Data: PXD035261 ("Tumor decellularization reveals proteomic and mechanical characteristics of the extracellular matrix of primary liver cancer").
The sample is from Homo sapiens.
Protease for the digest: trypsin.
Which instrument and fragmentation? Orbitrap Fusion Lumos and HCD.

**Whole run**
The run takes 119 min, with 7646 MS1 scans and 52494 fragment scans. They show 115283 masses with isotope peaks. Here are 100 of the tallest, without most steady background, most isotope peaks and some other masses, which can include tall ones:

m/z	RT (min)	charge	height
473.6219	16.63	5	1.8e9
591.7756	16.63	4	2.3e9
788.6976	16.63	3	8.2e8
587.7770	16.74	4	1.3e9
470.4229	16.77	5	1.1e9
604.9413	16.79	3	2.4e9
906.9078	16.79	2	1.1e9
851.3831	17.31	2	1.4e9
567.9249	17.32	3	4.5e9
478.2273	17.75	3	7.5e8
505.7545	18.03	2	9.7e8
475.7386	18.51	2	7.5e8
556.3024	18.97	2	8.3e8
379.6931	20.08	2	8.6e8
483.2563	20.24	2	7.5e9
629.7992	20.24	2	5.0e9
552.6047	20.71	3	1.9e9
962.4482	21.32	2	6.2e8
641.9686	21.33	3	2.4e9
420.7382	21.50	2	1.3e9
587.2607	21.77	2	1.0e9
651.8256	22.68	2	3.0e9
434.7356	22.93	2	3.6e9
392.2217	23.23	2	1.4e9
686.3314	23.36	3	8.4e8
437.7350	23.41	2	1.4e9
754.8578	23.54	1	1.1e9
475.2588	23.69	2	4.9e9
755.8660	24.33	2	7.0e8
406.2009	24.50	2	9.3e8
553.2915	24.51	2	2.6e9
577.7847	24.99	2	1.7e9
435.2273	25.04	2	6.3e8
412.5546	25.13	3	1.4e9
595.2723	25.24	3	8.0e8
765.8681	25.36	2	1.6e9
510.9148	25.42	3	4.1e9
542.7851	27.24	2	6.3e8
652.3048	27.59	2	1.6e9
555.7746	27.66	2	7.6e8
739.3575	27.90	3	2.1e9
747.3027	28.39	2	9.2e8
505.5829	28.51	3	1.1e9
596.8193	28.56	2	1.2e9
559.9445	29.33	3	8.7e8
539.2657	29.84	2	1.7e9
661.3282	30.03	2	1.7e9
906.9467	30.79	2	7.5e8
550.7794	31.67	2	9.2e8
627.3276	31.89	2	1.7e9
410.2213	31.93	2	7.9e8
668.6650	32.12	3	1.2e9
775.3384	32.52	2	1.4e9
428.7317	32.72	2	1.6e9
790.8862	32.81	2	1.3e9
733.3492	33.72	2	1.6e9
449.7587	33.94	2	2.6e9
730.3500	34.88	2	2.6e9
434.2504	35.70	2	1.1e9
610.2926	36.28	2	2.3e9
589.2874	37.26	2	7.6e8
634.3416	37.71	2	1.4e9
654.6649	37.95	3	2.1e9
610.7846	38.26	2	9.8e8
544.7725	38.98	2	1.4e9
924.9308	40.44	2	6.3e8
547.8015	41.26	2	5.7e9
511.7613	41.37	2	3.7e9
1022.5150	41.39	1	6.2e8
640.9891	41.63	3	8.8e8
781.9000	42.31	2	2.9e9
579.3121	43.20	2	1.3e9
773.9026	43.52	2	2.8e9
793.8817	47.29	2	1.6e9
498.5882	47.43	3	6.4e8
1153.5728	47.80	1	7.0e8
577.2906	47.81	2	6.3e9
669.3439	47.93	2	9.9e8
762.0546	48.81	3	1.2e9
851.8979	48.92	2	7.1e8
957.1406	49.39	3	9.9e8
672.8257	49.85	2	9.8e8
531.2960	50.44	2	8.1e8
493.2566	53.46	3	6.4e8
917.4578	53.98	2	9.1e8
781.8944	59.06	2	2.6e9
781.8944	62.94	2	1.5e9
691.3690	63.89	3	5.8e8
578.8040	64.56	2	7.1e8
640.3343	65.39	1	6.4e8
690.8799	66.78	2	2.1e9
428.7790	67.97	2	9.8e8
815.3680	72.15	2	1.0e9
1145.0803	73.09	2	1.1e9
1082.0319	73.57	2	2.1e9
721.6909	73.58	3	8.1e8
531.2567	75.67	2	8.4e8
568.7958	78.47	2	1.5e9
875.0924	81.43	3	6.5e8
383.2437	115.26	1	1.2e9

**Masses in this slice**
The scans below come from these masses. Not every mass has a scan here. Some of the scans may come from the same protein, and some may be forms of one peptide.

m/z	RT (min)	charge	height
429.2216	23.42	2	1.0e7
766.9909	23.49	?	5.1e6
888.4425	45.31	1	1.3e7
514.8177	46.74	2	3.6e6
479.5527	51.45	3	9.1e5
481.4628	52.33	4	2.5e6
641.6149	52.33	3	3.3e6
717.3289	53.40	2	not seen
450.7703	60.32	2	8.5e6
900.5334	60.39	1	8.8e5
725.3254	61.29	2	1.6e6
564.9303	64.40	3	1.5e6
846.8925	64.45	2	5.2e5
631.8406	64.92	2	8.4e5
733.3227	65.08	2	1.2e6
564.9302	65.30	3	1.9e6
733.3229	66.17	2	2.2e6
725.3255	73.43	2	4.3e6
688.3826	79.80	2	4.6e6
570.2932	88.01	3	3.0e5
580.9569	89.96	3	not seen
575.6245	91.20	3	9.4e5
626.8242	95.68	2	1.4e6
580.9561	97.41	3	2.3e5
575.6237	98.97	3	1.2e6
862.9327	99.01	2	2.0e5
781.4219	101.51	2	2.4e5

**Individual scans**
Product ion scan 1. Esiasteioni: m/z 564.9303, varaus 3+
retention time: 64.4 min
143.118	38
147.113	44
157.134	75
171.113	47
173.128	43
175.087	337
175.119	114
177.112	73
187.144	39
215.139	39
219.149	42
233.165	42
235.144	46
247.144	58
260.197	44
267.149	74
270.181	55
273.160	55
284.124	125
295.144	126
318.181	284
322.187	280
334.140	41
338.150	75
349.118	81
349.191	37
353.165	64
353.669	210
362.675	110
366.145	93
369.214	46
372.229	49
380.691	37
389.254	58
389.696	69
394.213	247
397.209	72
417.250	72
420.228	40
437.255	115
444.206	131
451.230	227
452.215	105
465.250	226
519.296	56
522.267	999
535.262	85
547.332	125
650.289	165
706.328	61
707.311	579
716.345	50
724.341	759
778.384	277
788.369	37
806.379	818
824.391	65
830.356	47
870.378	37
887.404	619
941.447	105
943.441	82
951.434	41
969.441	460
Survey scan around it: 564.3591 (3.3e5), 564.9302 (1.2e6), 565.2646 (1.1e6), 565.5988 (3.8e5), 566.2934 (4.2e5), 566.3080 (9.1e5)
Fragment ions: 175.119 is y1, 322.187 is y2, 451.230 is y3, 522.267 is y4, 724.341 is y5, 362.675 is y5 2+, 887.404 is y6, 444.206 is y6 2+, 535.262 is b4, 650.289 is b5, 707.311 is b6, 806.379 is b7, 969.441 is b8, 706.328 is y5-H2O, 353.669 is y5-H2O 2+, 870.378 is y6-NH3, 788.369 is b7-H2O, 951.434 is b8-H2O, 778.384 is a7, 941.447 is a8, 338.150 is int. YW(+15.99)-CO, 366.145 is int. YW(+15.99)
Peptide call: SRYQDGVYW(+15.99)AEFR
Assignment confidence: fairly confident, 90%

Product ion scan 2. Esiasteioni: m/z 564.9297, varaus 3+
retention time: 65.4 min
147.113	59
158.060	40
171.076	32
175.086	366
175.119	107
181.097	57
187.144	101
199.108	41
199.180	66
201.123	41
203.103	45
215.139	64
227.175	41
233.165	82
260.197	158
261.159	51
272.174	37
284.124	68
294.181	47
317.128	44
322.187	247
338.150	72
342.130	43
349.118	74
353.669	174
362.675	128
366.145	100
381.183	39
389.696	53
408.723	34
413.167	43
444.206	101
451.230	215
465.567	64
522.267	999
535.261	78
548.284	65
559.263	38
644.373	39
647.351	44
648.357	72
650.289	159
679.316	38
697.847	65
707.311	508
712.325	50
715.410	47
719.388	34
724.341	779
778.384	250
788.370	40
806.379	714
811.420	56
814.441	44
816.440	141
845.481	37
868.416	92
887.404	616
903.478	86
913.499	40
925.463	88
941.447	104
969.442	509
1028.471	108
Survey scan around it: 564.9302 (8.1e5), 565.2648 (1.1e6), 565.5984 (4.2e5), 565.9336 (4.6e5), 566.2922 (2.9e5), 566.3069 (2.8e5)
The same precursor as scan 1. The peaks in common include that scan's y1, y2, y3, y4, y5, y5 2+, y6 and y6 2+.
Fragment ions: 175.119 is y1, 322.187 is y2, 451.230 is y3, 522.267 is y4, 724.341 is y5, 362.675 is y5 2+, 887.404 is y6, 444.206 is y6 2+, 535.261 is b4, 650.289 is b5, 707.311 is b6, 806.379 is b7, 969.442 is b8, 353.669 is y5-H2O 2+, 788.370 is b7-H2O, 679.316 is a6, 778.384 is a7, 941.447 is a8, 338.150 is int. YW(+15.99)-CO, 366.145 is int. YW(+15.99)
Peptide call: SRYQDGVYW(+15.99)AEFR
Assignment confidence: fairly confident, 90%

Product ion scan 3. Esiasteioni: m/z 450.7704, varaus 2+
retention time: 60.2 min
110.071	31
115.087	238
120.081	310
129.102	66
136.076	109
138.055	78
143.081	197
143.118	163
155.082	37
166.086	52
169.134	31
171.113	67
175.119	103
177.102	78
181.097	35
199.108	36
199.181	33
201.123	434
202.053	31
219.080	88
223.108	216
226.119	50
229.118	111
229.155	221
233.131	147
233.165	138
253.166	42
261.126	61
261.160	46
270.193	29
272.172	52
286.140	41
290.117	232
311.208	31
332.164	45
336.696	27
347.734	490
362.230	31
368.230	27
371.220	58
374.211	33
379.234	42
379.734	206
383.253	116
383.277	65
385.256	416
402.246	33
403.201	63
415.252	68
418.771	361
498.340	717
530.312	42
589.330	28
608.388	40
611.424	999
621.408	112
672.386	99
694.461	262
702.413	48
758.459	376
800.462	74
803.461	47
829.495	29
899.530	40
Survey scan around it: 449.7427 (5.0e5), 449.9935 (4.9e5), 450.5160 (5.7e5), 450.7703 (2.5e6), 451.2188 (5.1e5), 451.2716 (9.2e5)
Fragment ions: 229.155 is y2, 385.256 is y3, 498.340 is y4, 611.424 is y5, 758.459 is y6, 379.734 is y6 2+, 829.495 is y7, 415.252 is y7 2+, 143.081 is b2, 290.117 is b3, 403.201 is b4, 672.386 is b6, 336.696 is b6 2+, 368.230 is y3-NH3, 694.461 is y6-CH4SO, 347.734 is y6-CH4SO 2+, 371.220 is y6-NH3 2+, 383.253 is y7-CH4SO 2+, 226.119 is b3-CH4SO, 608.388 is b6-CH4SO, 115.087 is a2, 418.771 is precursor-CH4SO 2+, 219.080 is int. AM(+15.99), 233.131 is int. M(+15.99)L-CO, 261.126 is int. M(+15.99)L, 270.193 is int. IR, 332.164 is int. AM(+15.99)L, 374.211 is int. M(+15.99)LI, 383.277 is int. LIR, 530.312 is int. M(+15.99)LIR
Peptide call: AAM(+15.99)LIRPL
Assignment confidence: confident, 99%

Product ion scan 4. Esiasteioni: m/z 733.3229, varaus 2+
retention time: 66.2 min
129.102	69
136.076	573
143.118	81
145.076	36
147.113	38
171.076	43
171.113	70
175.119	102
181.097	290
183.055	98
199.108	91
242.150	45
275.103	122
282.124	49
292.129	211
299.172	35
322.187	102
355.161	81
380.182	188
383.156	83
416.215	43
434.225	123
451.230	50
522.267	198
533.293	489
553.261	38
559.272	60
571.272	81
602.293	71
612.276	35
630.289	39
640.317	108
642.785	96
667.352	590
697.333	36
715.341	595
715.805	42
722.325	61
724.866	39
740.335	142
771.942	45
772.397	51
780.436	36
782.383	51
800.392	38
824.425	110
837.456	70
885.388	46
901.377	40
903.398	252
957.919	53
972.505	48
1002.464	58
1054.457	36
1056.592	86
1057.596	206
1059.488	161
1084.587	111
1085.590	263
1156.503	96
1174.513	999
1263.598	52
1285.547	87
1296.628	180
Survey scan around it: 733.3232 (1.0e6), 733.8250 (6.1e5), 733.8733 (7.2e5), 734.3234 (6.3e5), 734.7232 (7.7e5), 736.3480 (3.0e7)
Compared with scan 2, the neutral mass is about 227.14 Da lighter. The peaks in common include that scan's y1, y2, y3 and y4.
Fragment ions: 175.119 is y1, 322.187 is y2, 451.230 is y3, 522.267 is y4, 740.335 is y5, 903.398 is y6, 1002.464 is y7, 1059.488 is y8, 1174.513 is y9, 292.129 is b2, 722.325 is y5-H2O, 885.388 is y6-H2O, 1156.503 is y9-H2O, 1285.547 is y10-NH3, 642.785 is y10-H2O 2+, 275.103 is b2-NH3, 136.076 is imm(Y)
Peptide call: YQDGVYW(+31.99)AEFR
Assignment confidence: fairly confident, 90%

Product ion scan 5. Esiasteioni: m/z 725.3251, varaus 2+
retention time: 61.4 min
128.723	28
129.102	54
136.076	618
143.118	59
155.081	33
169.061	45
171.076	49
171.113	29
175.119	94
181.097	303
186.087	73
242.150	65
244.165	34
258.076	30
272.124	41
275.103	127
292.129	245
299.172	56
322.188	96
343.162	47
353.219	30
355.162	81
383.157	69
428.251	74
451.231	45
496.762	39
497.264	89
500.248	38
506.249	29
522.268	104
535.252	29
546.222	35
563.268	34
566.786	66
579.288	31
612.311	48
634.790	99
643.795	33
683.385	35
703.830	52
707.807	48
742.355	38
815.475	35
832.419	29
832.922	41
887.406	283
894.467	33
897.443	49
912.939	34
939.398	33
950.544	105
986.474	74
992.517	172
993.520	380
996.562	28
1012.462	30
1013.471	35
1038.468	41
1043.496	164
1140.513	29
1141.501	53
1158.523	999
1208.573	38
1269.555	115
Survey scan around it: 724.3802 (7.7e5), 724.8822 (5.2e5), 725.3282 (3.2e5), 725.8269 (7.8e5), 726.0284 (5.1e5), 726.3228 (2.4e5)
Compared with scan 2, the neutral mass is about 243.13 Da lighter. The peaks in common include scan 2's y1, y2, y3, y4 and y6. Moved by the same mass: that scan's b4 to 292.129 (b2 here).
Fragment ions: 175.119 is y1, 322.188 is y2, 451.231 is y3, 522.268 is y4, 887.406 is y6, 986.474 is y7, 1043.496 is y8, 1158.523 is y9, 643.795 is y10 2+, 292.129 is b2, 1140.513 is y9-H2O, 1141.501 is y9-NH3, 1269.555 is y10-NH3, 634.790 is y10-H2O 2+, 275.103 is b2-NH3, 546.222 is b5-NH3, 272.124 is int. DGV, 136.076 is imm(Y)
Peptide call: YQDGVYW(+15.99)AEFR
Assignment confidence: leaning, 75%
Lower-ranked matches: something unlisted, doubtful, 25%

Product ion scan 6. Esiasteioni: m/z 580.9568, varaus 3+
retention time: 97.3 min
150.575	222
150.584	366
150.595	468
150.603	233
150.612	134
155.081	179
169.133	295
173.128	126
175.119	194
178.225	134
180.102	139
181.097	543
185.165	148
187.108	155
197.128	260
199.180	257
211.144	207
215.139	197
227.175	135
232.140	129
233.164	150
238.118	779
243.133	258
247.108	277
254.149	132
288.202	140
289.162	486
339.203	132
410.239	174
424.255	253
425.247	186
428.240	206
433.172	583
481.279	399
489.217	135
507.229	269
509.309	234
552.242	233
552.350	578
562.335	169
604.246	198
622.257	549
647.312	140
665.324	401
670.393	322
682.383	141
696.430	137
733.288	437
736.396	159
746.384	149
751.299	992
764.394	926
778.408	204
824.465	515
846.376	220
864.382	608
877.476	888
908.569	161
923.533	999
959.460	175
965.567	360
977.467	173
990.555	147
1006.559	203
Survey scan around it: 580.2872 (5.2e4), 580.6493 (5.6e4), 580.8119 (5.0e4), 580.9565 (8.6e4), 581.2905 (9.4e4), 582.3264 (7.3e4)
Fragment ions: 175.119 is y1, 232.140 is y2, 289.162 is y3, 507.229 is y4, 622.257 is y5, 751.299 is y6, 864.382 is y7, 977.467 is y8, 552.242 is b5, 665.324 is b6, 764.394 is b7, 877.476 is b8, 990.555 is b9, 489.217 is y4-H2O, 604.246 is y5-H2O, 733.288 is y6-H2O, 846.376 is y7-H2O, 959.460 is y8-H2O, 647.312 is b6-H2O, 746.384 is b7-H2O, 736.396 is a7
Peptide call: GDHELLVLLEDW(+31.99)GGR
Assignment confidence: fairly confident, 90%

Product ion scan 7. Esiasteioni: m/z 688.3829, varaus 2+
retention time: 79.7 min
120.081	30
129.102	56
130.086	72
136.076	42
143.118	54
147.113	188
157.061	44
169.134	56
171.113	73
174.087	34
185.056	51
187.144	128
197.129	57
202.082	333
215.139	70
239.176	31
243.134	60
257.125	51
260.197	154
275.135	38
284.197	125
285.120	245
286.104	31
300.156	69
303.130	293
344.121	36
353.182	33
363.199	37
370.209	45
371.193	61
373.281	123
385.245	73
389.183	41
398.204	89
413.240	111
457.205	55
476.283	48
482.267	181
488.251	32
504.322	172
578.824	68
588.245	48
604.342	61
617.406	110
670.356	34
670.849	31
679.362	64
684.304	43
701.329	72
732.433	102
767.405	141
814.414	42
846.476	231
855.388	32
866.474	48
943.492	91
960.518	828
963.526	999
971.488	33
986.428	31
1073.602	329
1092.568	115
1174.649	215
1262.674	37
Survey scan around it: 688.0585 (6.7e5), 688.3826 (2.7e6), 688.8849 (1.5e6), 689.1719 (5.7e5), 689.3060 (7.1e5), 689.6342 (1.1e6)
Fragment ions: 363.199 is y3, 476.283 is y4, 604.342 is y5, 767.405 is y6, 866.474 is y7, 963.526 is y8, 482.267 is y8 2+, 1092.568 is y9, 1262.674 is y11, 171.113 is b2, 284.197 is b3, 413.240 is b4, 143.118 is a2, 385.245 is a4, 300.156 is int. GLE, 488.251 is int. PVYQ, 136.076 is imm(Y)
Peptide call: LGLEPVYQLTSR
Assignment confidence: confident, 99%

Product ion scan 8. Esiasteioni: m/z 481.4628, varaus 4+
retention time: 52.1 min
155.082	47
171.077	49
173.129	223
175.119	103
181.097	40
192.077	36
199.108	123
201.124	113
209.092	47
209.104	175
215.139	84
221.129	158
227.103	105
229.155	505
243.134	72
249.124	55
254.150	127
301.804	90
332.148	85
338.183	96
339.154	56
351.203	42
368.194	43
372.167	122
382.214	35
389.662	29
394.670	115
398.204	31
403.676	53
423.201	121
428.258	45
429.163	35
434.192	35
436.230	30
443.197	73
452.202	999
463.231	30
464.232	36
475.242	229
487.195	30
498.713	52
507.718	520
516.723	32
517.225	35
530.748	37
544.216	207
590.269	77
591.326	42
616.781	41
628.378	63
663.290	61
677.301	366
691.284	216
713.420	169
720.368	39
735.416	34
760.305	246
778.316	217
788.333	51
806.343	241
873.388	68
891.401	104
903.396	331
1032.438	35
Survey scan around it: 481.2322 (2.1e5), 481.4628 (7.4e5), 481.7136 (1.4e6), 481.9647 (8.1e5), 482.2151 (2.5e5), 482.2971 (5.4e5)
Fragment ions: 175.119 is y1, 338.183 is y2, 475.242 is y3, 590.269 is y4, 677.301 is y5, 339.154 is y5 2+, 806.343 is y6, 403.676 is y6 2+, 903.396 is y7, 452.202 is y7 2+, 301.804 is y7 3+, 1032.438 is y8, 516.723 is y8 2+, 616.781 is y10 2+, 209.104 is b2, 372.167 is b3, 487.195 is b4, 544.216 is b5, 691.284 is b6, 778.316 is b7, 389.662 is b7 2+, 891.401 is b8, 788.333 is y6-H2O, 394.670 is y6-H2O 2+, 443.197 is y7-H2O 2+, 507.718 is y8-H2O 2+, 760.305 is b7-H2O, 873.388 is b8-H2O, 663.290 is a6, 173.129 is int. SL-CO, 199.108 is int. EP-CO, 201.124 is int. SL, 209.092 is int. EP-H2O, 215.139 is int. LE-CO, 227.103 is int. EP, 243.134 is int. LE, 429.163 is int. PESD, 517.225 is y8 2+ iso1
Peptide call: AHYDGFSLEPESDHYR
Assignment confidence: confident, 99%

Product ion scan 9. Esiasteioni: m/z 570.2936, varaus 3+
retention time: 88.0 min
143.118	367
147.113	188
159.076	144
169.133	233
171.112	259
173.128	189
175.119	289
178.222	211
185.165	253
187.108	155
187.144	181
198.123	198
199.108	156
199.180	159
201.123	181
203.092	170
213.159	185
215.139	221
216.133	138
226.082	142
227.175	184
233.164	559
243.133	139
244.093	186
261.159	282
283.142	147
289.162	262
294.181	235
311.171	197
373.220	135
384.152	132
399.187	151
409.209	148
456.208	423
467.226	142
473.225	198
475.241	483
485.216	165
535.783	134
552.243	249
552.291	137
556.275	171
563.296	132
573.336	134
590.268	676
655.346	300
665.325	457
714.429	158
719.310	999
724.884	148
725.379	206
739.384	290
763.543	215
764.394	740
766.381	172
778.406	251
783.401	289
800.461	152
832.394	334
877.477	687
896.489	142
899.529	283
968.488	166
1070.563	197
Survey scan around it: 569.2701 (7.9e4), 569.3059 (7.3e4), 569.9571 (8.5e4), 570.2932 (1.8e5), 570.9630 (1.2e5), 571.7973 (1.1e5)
Relative to scan 6, this peptide measures about 31.99 Da lighter. The peaks in common include that scan's b5, b6, b7, b8, y1 and y3. Moved by the same mass: that scan's y4 to 475.241, y5 to 590.268, y6 to 719.310, y7 to 832.394.
Fragment ions: 175.119 is y1, 289.162 is y3, 475.241 is y4, 590.268 is y5, 719.310 is y6, 832.394 is y7, 552.243 is b5, 665.325 is b6, 764.394 is b7, 877.477 is b8
Peptide call: GDHELLVLLEDWGGR
Assignment confidence: confident, 99%

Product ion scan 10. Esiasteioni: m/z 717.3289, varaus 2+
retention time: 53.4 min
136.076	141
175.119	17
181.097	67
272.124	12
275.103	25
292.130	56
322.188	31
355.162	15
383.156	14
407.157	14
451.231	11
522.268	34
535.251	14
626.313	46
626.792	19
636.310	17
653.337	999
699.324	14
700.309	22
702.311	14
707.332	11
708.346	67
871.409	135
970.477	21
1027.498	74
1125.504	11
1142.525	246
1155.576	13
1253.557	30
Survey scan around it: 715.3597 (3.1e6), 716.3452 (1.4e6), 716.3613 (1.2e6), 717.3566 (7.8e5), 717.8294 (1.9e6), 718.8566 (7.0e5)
Against scan 4, the neutral mass is about 31.99 Da lighter. The peaks in common include that scan's b2, y1, y2, y3 and y4. Moved by the same mass: scan 4's y5 to 708.346, y6 to 871.409, y7 to 970.477, y8 to 1027.498, y9 to 1142.525.
Fragment ions: 175.119 is y1, 322.188 is y2, 451.231 is y3, 522.268 is y4, 708.346 is y5, 871.409 is y6, 970.477 is y7, 1027.498 is y8, 1142.525 is y9, 292.130 is b2, 407.157 is b3, 1125.504 is y9-NH3, 1253.557 is y10-NH3, 626.792 is y10-H2O 2+, 275.103 is b2-NH3, 272.124 is int. DGV, 136.076 is imm(Y)
Peptide call: YQDGVYWAEFR
Assignment confidence: confident, 99%

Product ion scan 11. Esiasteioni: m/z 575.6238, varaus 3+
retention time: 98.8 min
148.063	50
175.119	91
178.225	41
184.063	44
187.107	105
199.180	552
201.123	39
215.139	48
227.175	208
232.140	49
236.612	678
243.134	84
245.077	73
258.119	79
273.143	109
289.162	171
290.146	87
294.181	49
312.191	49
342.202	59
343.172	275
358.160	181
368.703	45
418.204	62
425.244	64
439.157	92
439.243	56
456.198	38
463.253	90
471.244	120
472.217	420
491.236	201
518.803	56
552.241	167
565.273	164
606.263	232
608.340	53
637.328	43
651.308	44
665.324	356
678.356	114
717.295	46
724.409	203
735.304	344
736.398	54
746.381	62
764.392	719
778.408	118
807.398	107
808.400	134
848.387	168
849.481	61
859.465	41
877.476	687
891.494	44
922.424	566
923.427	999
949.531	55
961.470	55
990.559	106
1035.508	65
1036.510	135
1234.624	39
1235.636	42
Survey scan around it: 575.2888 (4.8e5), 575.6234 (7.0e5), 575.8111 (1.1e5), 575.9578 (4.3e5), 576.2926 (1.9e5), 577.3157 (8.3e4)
Compared with scan 9, the neutral mass is about 15.99 Da heavier. Shared peaks include that scan's b5, b6, b7, b8, y1 and y3. Moved by the same mass: scan 9's y4 to 491.236, y5 to 606.263, y6 to 735.304, y7 to 848.387.
Fragment ions: 175.119 is y1, 232.140 is y2, 289.162 is y3, 491.236 is y4, 606.263 is y5, 735.304 is y6, 848.387 is y7, 961.470 is y8, 439.157 is b4, 552.241 is b5, 665.324 is b6, 764.392 is b7, 877.476 is b8, 439.243 is b8 2+, 990.559 is b9, 1234.624 is b11, 717.295 is y6-H2O, 746.381 is b7-H2O, 859.465 is b8-H2O, 637.328 is a6, 736.398 is a7, 849.481 is a8, 358.160 is int. LED, 471.244 is int. LLED, 1235.636 is b11 iso1
Peptide call: GDHELLVLLEDW(+15.99)GGR
Assignment confidence: fairly confident, 90%

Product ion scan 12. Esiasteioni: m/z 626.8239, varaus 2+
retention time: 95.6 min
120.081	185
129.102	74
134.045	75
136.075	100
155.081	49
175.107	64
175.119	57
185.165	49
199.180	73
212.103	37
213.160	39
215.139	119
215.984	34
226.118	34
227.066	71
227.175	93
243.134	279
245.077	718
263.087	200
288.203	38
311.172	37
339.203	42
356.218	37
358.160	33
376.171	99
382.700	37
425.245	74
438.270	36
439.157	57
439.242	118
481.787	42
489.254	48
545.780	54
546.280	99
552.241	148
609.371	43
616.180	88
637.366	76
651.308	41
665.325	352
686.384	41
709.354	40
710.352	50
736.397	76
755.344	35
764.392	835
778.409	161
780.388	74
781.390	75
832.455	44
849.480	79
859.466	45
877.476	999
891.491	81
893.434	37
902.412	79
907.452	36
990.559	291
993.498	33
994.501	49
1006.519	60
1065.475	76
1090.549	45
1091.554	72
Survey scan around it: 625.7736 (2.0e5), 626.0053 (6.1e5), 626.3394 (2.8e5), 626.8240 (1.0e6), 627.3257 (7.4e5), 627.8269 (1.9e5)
Relative to scan 9, this peptide measures about 456.23 Da lighter. The peaks in common include scan 9's b5, b6, b7 and b8. Moved by the same mass: scan 9's y5 to 134.045 (y1 here), y6 to 263.087 (y2 here), y7 to 376.171 (y3 here).
Fragment ions: 134.045 is y1, 263.087 is y2, 376.171 is y3, 489.254 is y4, 439.157 is b4, 552.241 is b5, 665.325 is b6, 764.392 is b7, 382.700 is b7 2+, 877.476 is b8, 439.242 is b8 2+, 990.559 is b9, 245.077 is y2-H2O, 358.160 is y3-H2O, 859.466 is b8-H2O, 736.397 is a7, 849.480 is a8, 185.165 is int. LV-CO, 199.180 is int. LL-CO, 213.160 is int. LV, 215.139 is int. EL-CO, 227.175 is int. LL, 243.134 is int. EL, 356.218 is int. ELL
Peptide call: GDHELLVLLED
Assignment confidence: confident, 99%

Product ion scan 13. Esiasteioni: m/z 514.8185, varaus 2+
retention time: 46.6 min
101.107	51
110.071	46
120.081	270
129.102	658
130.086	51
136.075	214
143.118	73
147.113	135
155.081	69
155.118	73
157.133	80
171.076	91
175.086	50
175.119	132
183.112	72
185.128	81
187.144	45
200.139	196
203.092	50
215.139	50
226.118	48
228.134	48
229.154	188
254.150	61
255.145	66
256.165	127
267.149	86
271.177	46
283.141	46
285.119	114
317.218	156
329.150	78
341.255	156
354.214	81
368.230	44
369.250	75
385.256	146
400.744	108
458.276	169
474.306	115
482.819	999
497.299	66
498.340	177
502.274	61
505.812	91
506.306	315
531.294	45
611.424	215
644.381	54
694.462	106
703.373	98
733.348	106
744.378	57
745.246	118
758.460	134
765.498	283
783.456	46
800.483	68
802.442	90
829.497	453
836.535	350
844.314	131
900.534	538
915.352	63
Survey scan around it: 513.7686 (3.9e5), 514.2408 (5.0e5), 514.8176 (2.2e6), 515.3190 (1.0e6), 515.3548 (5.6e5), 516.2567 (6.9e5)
Relative to scan 3, this peptide measures about 128.10 Da heavier. Recurring here: that scan's y2, y3, y4, y5, y6 and y7. Moved by the same mass, divided by the ion's charge: scan 3's b2 to 271.177 (b3 here), b4 to 531.294 (b5 here), b6 to 800.483 (b7 here), b6 2+ to 400.744 (b7 2+ here).
Fragment ions: 229.154 is y2, 385.256 is y3, 498.340 is y4, 611.424 is y5, 758.460 is y6, 829.497 is y7, 900.534 is y8, 200.139 is b2, 271.177 is b3, 531.294 is b5, 644.381 is b6, 800.483 is b7, 400.744 is b7 2+, 368.230 is y3-NH3, 694.462 is y6-CH4SO, 765.498 is y7-CH4SO, 836.535 is y8-CH4SO, 183.112 is b2-NH3, 254.150 is b3-NH3, 354.214 is b4-CH4SO, 783.456 is b7-NH3, 101.107 is a1, 482.819 is precursor-CH4SO 2+, 505.812 is precursor-H2O 2+, 506.306 is precursor-NH3 2+
Peptide call: KAAM(+15.99)LIRPL
Assignment confidence: confident, 99%

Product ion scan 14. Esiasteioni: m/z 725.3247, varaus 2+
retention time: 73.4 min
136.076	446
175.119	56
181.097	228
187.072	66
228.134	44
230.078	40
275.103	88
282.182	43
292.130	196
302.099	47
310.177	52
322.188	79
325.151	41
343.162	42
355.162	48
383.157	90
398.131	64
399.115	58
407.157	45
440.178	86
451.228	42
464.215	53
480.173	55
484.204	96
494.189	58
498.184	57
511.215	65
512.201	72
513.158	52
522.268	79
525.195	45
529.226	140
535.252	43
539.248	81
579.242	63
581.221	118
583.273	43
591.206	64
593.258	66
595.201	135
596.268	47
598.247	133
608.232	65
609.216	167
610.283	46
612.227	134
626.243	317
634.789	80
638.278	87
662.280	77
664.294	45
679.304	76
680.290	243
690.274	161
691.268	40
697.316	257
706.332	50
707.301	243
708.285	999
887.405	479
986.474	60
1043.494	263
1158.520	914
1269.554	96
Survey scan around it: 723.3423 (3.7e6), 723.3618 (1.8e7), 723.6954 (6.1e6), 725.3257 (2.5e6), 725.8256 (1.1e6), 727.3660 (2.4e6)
Against scan 10, the neutral mass is about 15.99 Da heavier. The peaks in common include that scan's b2, b3, y1, y2, y3 and y4. Shifted by that mass: that scan's y6 to 887.405, y7 to 986.474, y8 to 1043.494, y9 to 1158.520.
Fragment ions: 175.119 is y1, 322.188 is y2, 451.228 is y3, 522.268 is y4, 887.405 is y6, 986.474 is y7, 1043.494 is y8, 1158.520 is y9, 292.130 is b2, 407.157 is b3, 706.332 is y5-H2O, 1269.554 is y10-NH3, 634.789 is y10-H2O 2+, 275.103 is b2-NH3, 136.076 is imm(Y)
Peptide call: YQDGVYW(+15.99)AEFR
Assignment confidence: leaning, 75%
Lower-ranked matches: something unlisted, doubtful, 25%

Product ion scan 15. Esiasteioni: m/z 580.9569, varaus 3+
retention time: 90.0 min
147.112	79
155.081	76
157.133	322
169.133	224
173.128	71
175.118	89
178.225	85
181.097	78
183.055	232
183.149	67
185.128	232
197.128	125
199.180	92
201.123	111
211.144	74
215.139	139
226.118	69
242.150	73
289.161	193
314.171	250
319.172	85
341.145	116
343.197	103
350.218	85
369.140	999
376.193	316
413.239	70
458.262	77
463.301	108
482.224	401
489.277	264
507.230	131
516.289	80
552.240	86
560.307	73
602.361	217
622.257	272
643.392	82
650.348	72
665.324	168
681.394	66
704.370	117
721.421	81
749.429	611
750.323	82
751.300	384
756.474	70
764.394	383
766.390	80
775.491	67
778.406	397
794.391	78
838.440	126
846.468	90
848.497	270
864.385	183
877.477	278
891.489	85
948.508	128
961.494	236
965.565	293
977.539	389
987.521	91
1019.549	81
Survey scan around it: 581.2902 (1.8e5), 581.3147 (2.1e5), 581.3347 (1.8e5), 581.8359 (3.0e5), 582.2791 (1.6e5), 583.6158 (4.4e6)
Same precursor as scan 6, but 7 min earlier. Recurring here: scan 6's b7, b8, y1, y3, y4, y5, y6 and y7.
Fragment ions: 175.118 is y1, 289.161 is y3, 507.230 is y4, 622.257 is y5, 751.300 is y6, 864.385 is y7, 552.240 is b5, 665.324 is b6, 764.394 is b7, 877.477 is b8, 560.307 is b10 2+
Peptide call: GDHELLVLLEDW(+31.99)GGR
Assignment confidence: fairly confident, 90%

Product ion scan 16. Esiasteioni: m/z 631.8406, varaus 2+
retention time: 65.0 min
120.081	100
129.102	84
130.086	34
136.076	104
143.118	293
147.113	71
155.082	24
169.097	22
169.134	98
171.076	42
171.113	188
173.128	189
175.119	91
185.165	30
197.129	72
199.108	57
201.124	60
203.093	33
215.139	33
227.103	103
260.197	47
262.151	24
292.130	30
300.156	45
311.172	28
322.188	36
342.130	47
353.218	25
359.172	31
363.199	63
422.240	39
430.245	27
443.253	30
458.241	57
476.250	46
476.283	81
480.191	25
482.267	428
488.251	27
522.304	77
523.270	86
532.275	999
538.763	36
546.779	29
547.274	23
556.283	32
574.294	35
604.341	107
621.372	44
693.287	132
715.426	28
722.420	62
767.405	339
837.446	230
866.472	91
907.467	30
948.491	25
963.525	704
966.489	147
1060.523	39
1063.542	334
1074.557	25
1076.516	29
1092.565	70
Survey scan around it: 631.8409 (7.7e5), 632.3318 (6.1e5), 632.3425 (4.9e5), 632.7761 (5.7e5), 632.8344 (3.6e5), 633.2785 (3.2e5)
Against scan 7, the neutral mass is about 113.08 Da lighter. The peaks in common include scan 7's y3, y4, y5, y6, y7, y8, y8 2+ and y9. Shifted by that mass: that scan's b3 to 171.113 (b2 here), b4 to 300.156 (b3 here).
Fragment ions: 175.119 is y1, 262.151 is y2, 363.199 is y3, 476.283 is y4, 604.341 is y5, 767.405 is y6, 866.472 is y7, 963.525 is y8, 482.267 is y8 2+, 1092.565 is y9, 171.113 is b2, 300.156 is b3, 1074.557 is y9-H2O, 143.118 is a2, 169.134 is int. PV-CO, 197.129 is int. PV, 199.108 is int. EP-CO, 215.139 is int. LT, 227.103 is int. EP, 292.130 is int. YQ, 488.251 is int. PVYQ, 136.076 is imm(Y)
Peptide call: GLEPVYQLTSR
Assignment confidence: confident, 99%

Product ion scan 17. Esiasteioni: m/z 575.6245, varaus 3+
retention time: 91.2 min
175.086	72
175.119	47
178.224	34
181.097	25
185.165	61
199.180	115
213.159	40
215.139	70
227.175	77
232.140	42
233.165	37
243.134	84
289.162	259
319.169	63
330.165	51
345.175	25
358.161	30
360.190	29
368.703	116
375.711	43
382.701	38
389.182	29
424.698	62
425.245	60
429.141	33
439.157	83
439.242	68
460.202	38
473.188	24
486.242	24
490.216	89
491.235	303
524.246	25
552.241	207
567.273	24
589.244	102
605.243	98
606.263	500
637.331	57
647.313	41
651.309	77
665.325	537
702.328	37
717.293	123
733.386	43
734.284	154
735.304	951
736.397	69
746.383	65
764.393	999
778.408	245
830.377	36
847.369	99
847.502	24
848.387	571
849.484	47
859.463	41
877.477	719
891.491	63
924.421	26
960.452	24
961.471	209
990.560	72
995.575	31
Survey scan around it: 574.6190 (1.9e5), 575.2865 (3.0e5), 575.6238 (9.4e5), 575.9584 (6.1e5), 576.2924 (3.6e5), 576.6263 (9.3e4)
Same precursor as scan 11, but 8 min earlier. Recurring here: scan 11's y1, y2, y3, y4, y5, y6, y7 and y8.
Fragment ions: 175.119 is y1, 232.140 is y2, 289.162 is y3, 491.235 is y4, 606.263 is y5, 735.304 is y6, 848.387 is y7, 424.698 is y7 2+, 961.471 is y8, 439.157 is b4, 552.241 is b5, 665.325 is b6, 764.393 is b7, 382.701 is b7 2+, 877.477 is b8, 439.242 is b8 2+, 990.560 is b9, 717.293 is y6-H2O, 830.377 is y7-H2O, 647.313 is b6-H2O, 746.383 is b7-H2O, 859.463 is b8-H2O, 524.246 is a5, 637.331 is a6, 736.397 is a7, 849.484 is a8, 185.165 is int. LV-CO, 199.180 is int. LL-CO, 213.159 is int. LV, 215.139 is int. EL-CO, 227.175 is int. LL, 243.134 is int. EL, 358.161 is int. LED
Peptide call: GDHELLVLLEDW(+15.99)GGR
Assignment confidence: fairly confident, 90%

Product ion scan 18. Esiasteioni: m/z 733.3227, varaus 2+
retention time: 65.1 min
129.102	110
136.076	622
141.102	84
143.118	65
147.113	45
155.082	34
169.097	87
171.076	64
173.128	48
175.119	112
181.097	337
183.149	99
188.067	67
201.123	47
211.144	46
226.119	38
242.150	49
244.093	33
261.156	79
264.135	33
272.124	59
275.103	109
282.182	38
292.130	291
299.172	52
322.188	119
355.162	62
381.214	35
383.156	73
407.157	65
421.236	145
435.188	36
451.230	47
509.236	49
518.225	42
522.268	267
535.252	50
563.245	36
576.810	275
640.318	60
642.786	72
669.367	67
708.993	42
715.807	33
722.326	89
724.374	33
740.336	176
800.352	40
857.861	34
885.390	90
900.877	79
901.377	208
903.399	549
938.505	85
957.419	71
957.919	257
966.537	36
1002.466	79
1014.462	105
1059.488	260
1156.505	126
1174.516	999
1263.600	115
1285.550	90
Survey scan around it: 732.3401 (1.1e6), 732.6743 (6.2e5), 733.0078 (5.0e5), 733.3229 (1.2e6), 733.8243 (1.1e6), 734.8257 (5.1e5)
Same precursor as scan 4. The peaks in common include that scan's y2, y3, y4, y5, y6, y7, y8 and y9.
Fragment ions: 175.119 is y1, 322.188 is y2, 451.230 is y3, 522.268 is y4, 740.336 is y5, 903.399 is y6, 1002.466 is y7, 1059.488 is y8, 1174.516 is y9, 292.130 is b2, 407.157 is b3, 563.245 is b5, 722.326 is y5-H2O, 885.390 is y6-H2O, 1156.505 is y9-H2O, 1285.550 is y10-NH3, 642.786 is y10-H2O 2+, 275.103 is b2-NH3, 264.135 is a2, 535.252 is a5, 244.093 is int. QD, 272.124 is int. DGV, 435.188 is int. DGVY, 136.076 is imm(Y)
Peptide call: YQDGVYW(+31.99)AEFR
Assignment confidence: fairly confident, 90%

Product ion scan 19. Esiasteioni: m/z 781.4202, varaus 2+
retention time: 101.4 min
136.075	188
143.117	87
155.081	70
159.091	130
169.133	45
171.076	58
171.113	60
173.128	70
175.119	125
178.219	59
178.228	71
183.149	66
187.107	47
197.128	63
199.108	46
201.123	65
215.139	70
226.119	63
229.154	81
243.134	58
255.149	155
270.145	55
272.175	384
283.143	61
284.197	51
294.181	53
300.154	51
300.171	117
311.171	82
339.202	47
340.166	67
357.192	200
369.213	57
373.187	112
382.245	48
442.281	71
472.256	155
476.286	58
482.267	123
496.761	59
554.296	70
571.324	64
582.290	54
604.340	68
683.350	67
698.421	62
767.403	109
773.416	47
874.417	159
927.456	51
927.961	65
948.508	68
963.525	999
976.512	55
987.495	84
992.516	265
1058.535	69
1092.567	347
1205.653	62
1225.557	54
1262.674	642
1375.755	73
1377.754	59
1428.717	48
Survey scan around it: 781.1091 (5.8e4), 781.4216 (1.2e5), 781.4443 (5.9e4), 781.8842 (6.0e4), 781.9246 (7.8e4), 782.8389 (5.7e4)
Against scan 7, this peptide measures about 186.07 Da heavier. Recurring here: scan 7's y4, y5, y6, y8, y8 2+, y9 and y11. Moved by the same mass: scan 7's b2 to 357.192 (b3 here).
Fragment ions: 175.119 is y1, 476.286 is y4, 604.340 is y5, 767.403 is y6, 963.525 is y8, 482.267 is y8 2+, 1092.567 is y9, 1205.653 is y10, 1262.674 is y11, 1375.755 is y12, 300.171 is b2, 357.192 is b3, 272.175 is a2, 143.117 is int. LG-CO, 169.133 is int. PV-CO, 171.113 is int. LG, 197.128 is int. PV, 215.139 is int. LT, 243.134 is int. LE, 284.197 is int. LGL, 300.154 is int. GLE, 136.075 is imm(Y), 159.091 is imm(W)
Peptide call: WLGLEPVYQLTSR
Assignment confidence: confident, 99%

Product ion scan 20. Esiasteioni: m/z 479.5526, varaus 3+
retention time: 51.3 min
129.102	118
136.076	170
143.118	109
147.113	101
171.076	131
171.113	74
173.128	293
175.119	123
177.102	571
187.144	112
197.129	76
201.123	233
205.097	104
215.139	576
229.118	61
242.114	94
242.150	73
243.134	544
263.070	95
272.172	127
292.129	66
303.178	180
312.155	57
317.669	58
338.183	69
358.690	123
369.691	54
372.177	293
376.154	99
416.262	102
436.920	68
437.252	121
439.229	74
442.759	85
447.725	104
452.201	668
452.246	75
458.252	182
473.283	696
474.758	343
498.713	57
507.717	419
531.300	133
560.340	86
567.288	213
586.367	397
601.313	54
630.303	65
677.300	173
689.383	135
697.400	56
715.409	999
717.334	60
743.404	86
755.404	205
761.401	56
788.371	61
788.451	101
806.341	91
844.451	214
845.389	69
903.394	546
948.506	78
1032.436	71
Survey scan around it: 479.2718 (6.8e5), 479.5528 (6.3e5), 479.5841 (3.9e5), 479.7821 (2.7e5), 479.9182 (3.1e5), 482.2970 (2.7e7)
Relative to scan 8, this peptide measures about 486.19 Da lighter. Shared peaks include that scan's y1, y2, y5, y6, y7, y7 2+ and y8. Shifted by that mass: that scan's b6 to 205.097 (b2 here), b7 to 292.129 (b3 here).
Fragment ions: 175.119 is y1, 338.183 is y2, 677.300 is y5, 806.341 is y6, 903.394 is y7, 452.201 is y7 2+, 1032.436 is y8, 205.097 is b2, 292.129 is b3, 507.717 is y8-H2O 2+, 177.102 is a2, 136.076 is imm(Y)
Peptide call: GFSLEPESDHYR
Assignment confidence: confident, 99%

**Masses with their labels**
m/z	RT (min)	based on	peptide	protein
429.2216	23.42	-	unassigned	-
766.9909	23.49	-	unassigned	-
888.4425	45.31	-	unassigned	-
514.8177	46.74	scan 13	KAAM(+15.99)LIRPL	ANGPTL6
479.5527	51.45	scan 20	GFSLEPESDHYR	ANGPTL6
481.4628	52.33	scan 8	AHYDGFSLEPESDHYR	ANGPTL6
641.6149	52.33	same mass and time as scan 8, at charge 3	AHYDGFSLEPESDHYR	ANGPTL6
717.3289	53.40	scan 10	YQDGVYWAEFR	ANGPTL6 (or a close relative)
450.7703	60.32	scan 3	AAM(+15.99)LIRPL	ANGPTL6
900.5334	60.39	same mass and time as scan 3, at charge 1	AAM(+15.99)LIRPL	ANGPTL6
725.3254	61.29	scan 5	YQDGVYW(+15.99)AEFR (uncertain)	ANGPTL6 (or a close relative), if the peptide is right
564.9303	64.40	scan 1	SRYQDGVYW(+15.99)AEFR	ANGPTL6 (or a close relative)
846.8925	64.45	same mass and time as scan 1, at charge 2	SRYQDGVYW(+15.99)AEFR	ANGPTL6 (or a close relative)
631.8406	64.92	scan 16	GLEPVYQLTSR	ANGPTL6
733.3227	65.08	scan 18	YQDGVYW(+31.99)AEFR	ANGPTL6 (or a close relative)
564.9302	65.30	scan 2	SRYQDGVYW(+15.99)AEFR	ANGPTL6 (or a close relative)
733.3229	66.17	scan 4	YQDGVYW(+31.99)AEFR	ANGPTL6 (or a close relative)
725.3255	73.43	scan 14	YQDGVYW(+15.99)AEFR (uncertain)	ANGPTL6 (or a close relative), if the peptide is right
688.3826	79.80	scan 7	LGLEPVYQLTSR	ANGPTL6
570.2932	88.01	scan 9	GDHELLVLLEDWGGR	ANGPTL6
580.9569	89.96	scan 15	GDHELLVLLEDW(+31.99)GGR	ANGPTL6
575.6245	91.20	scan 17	GDHELLVLLEDW(+15.99)GGR	ANGPTL6
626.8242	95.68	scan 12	GDHELLVLLED	ANGPTL6
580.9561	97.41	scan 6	GDHELLVLLEDW(+31.99)GGR	ANGPTL6
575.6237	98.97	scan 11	GDHELLVLLEDW(+15.99)GGR	ANGPTL6
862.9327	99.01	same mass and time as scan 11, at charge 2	GDHELLVLLEDW(+15.99)GGR	ANGPTL6
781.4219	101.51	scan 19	WLGLEPVYQLTSR	ANGPTL6

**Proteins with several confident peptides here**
- Scans 1, 2, 3, 4, 6, 7, 8, 9, 10, 11, 12, 13, 15, 16, 17, 18, 19 and 20: 11 peptides of Angiopoietin-related protein 6 (ANGPTL6, Q8NI99). These scans cover residues 328-355, 359-374, 440-452 and 460-468 of its 470 residues. 2 of the peptides could also come from a close relative. Scans 5 and 14 may belong here too.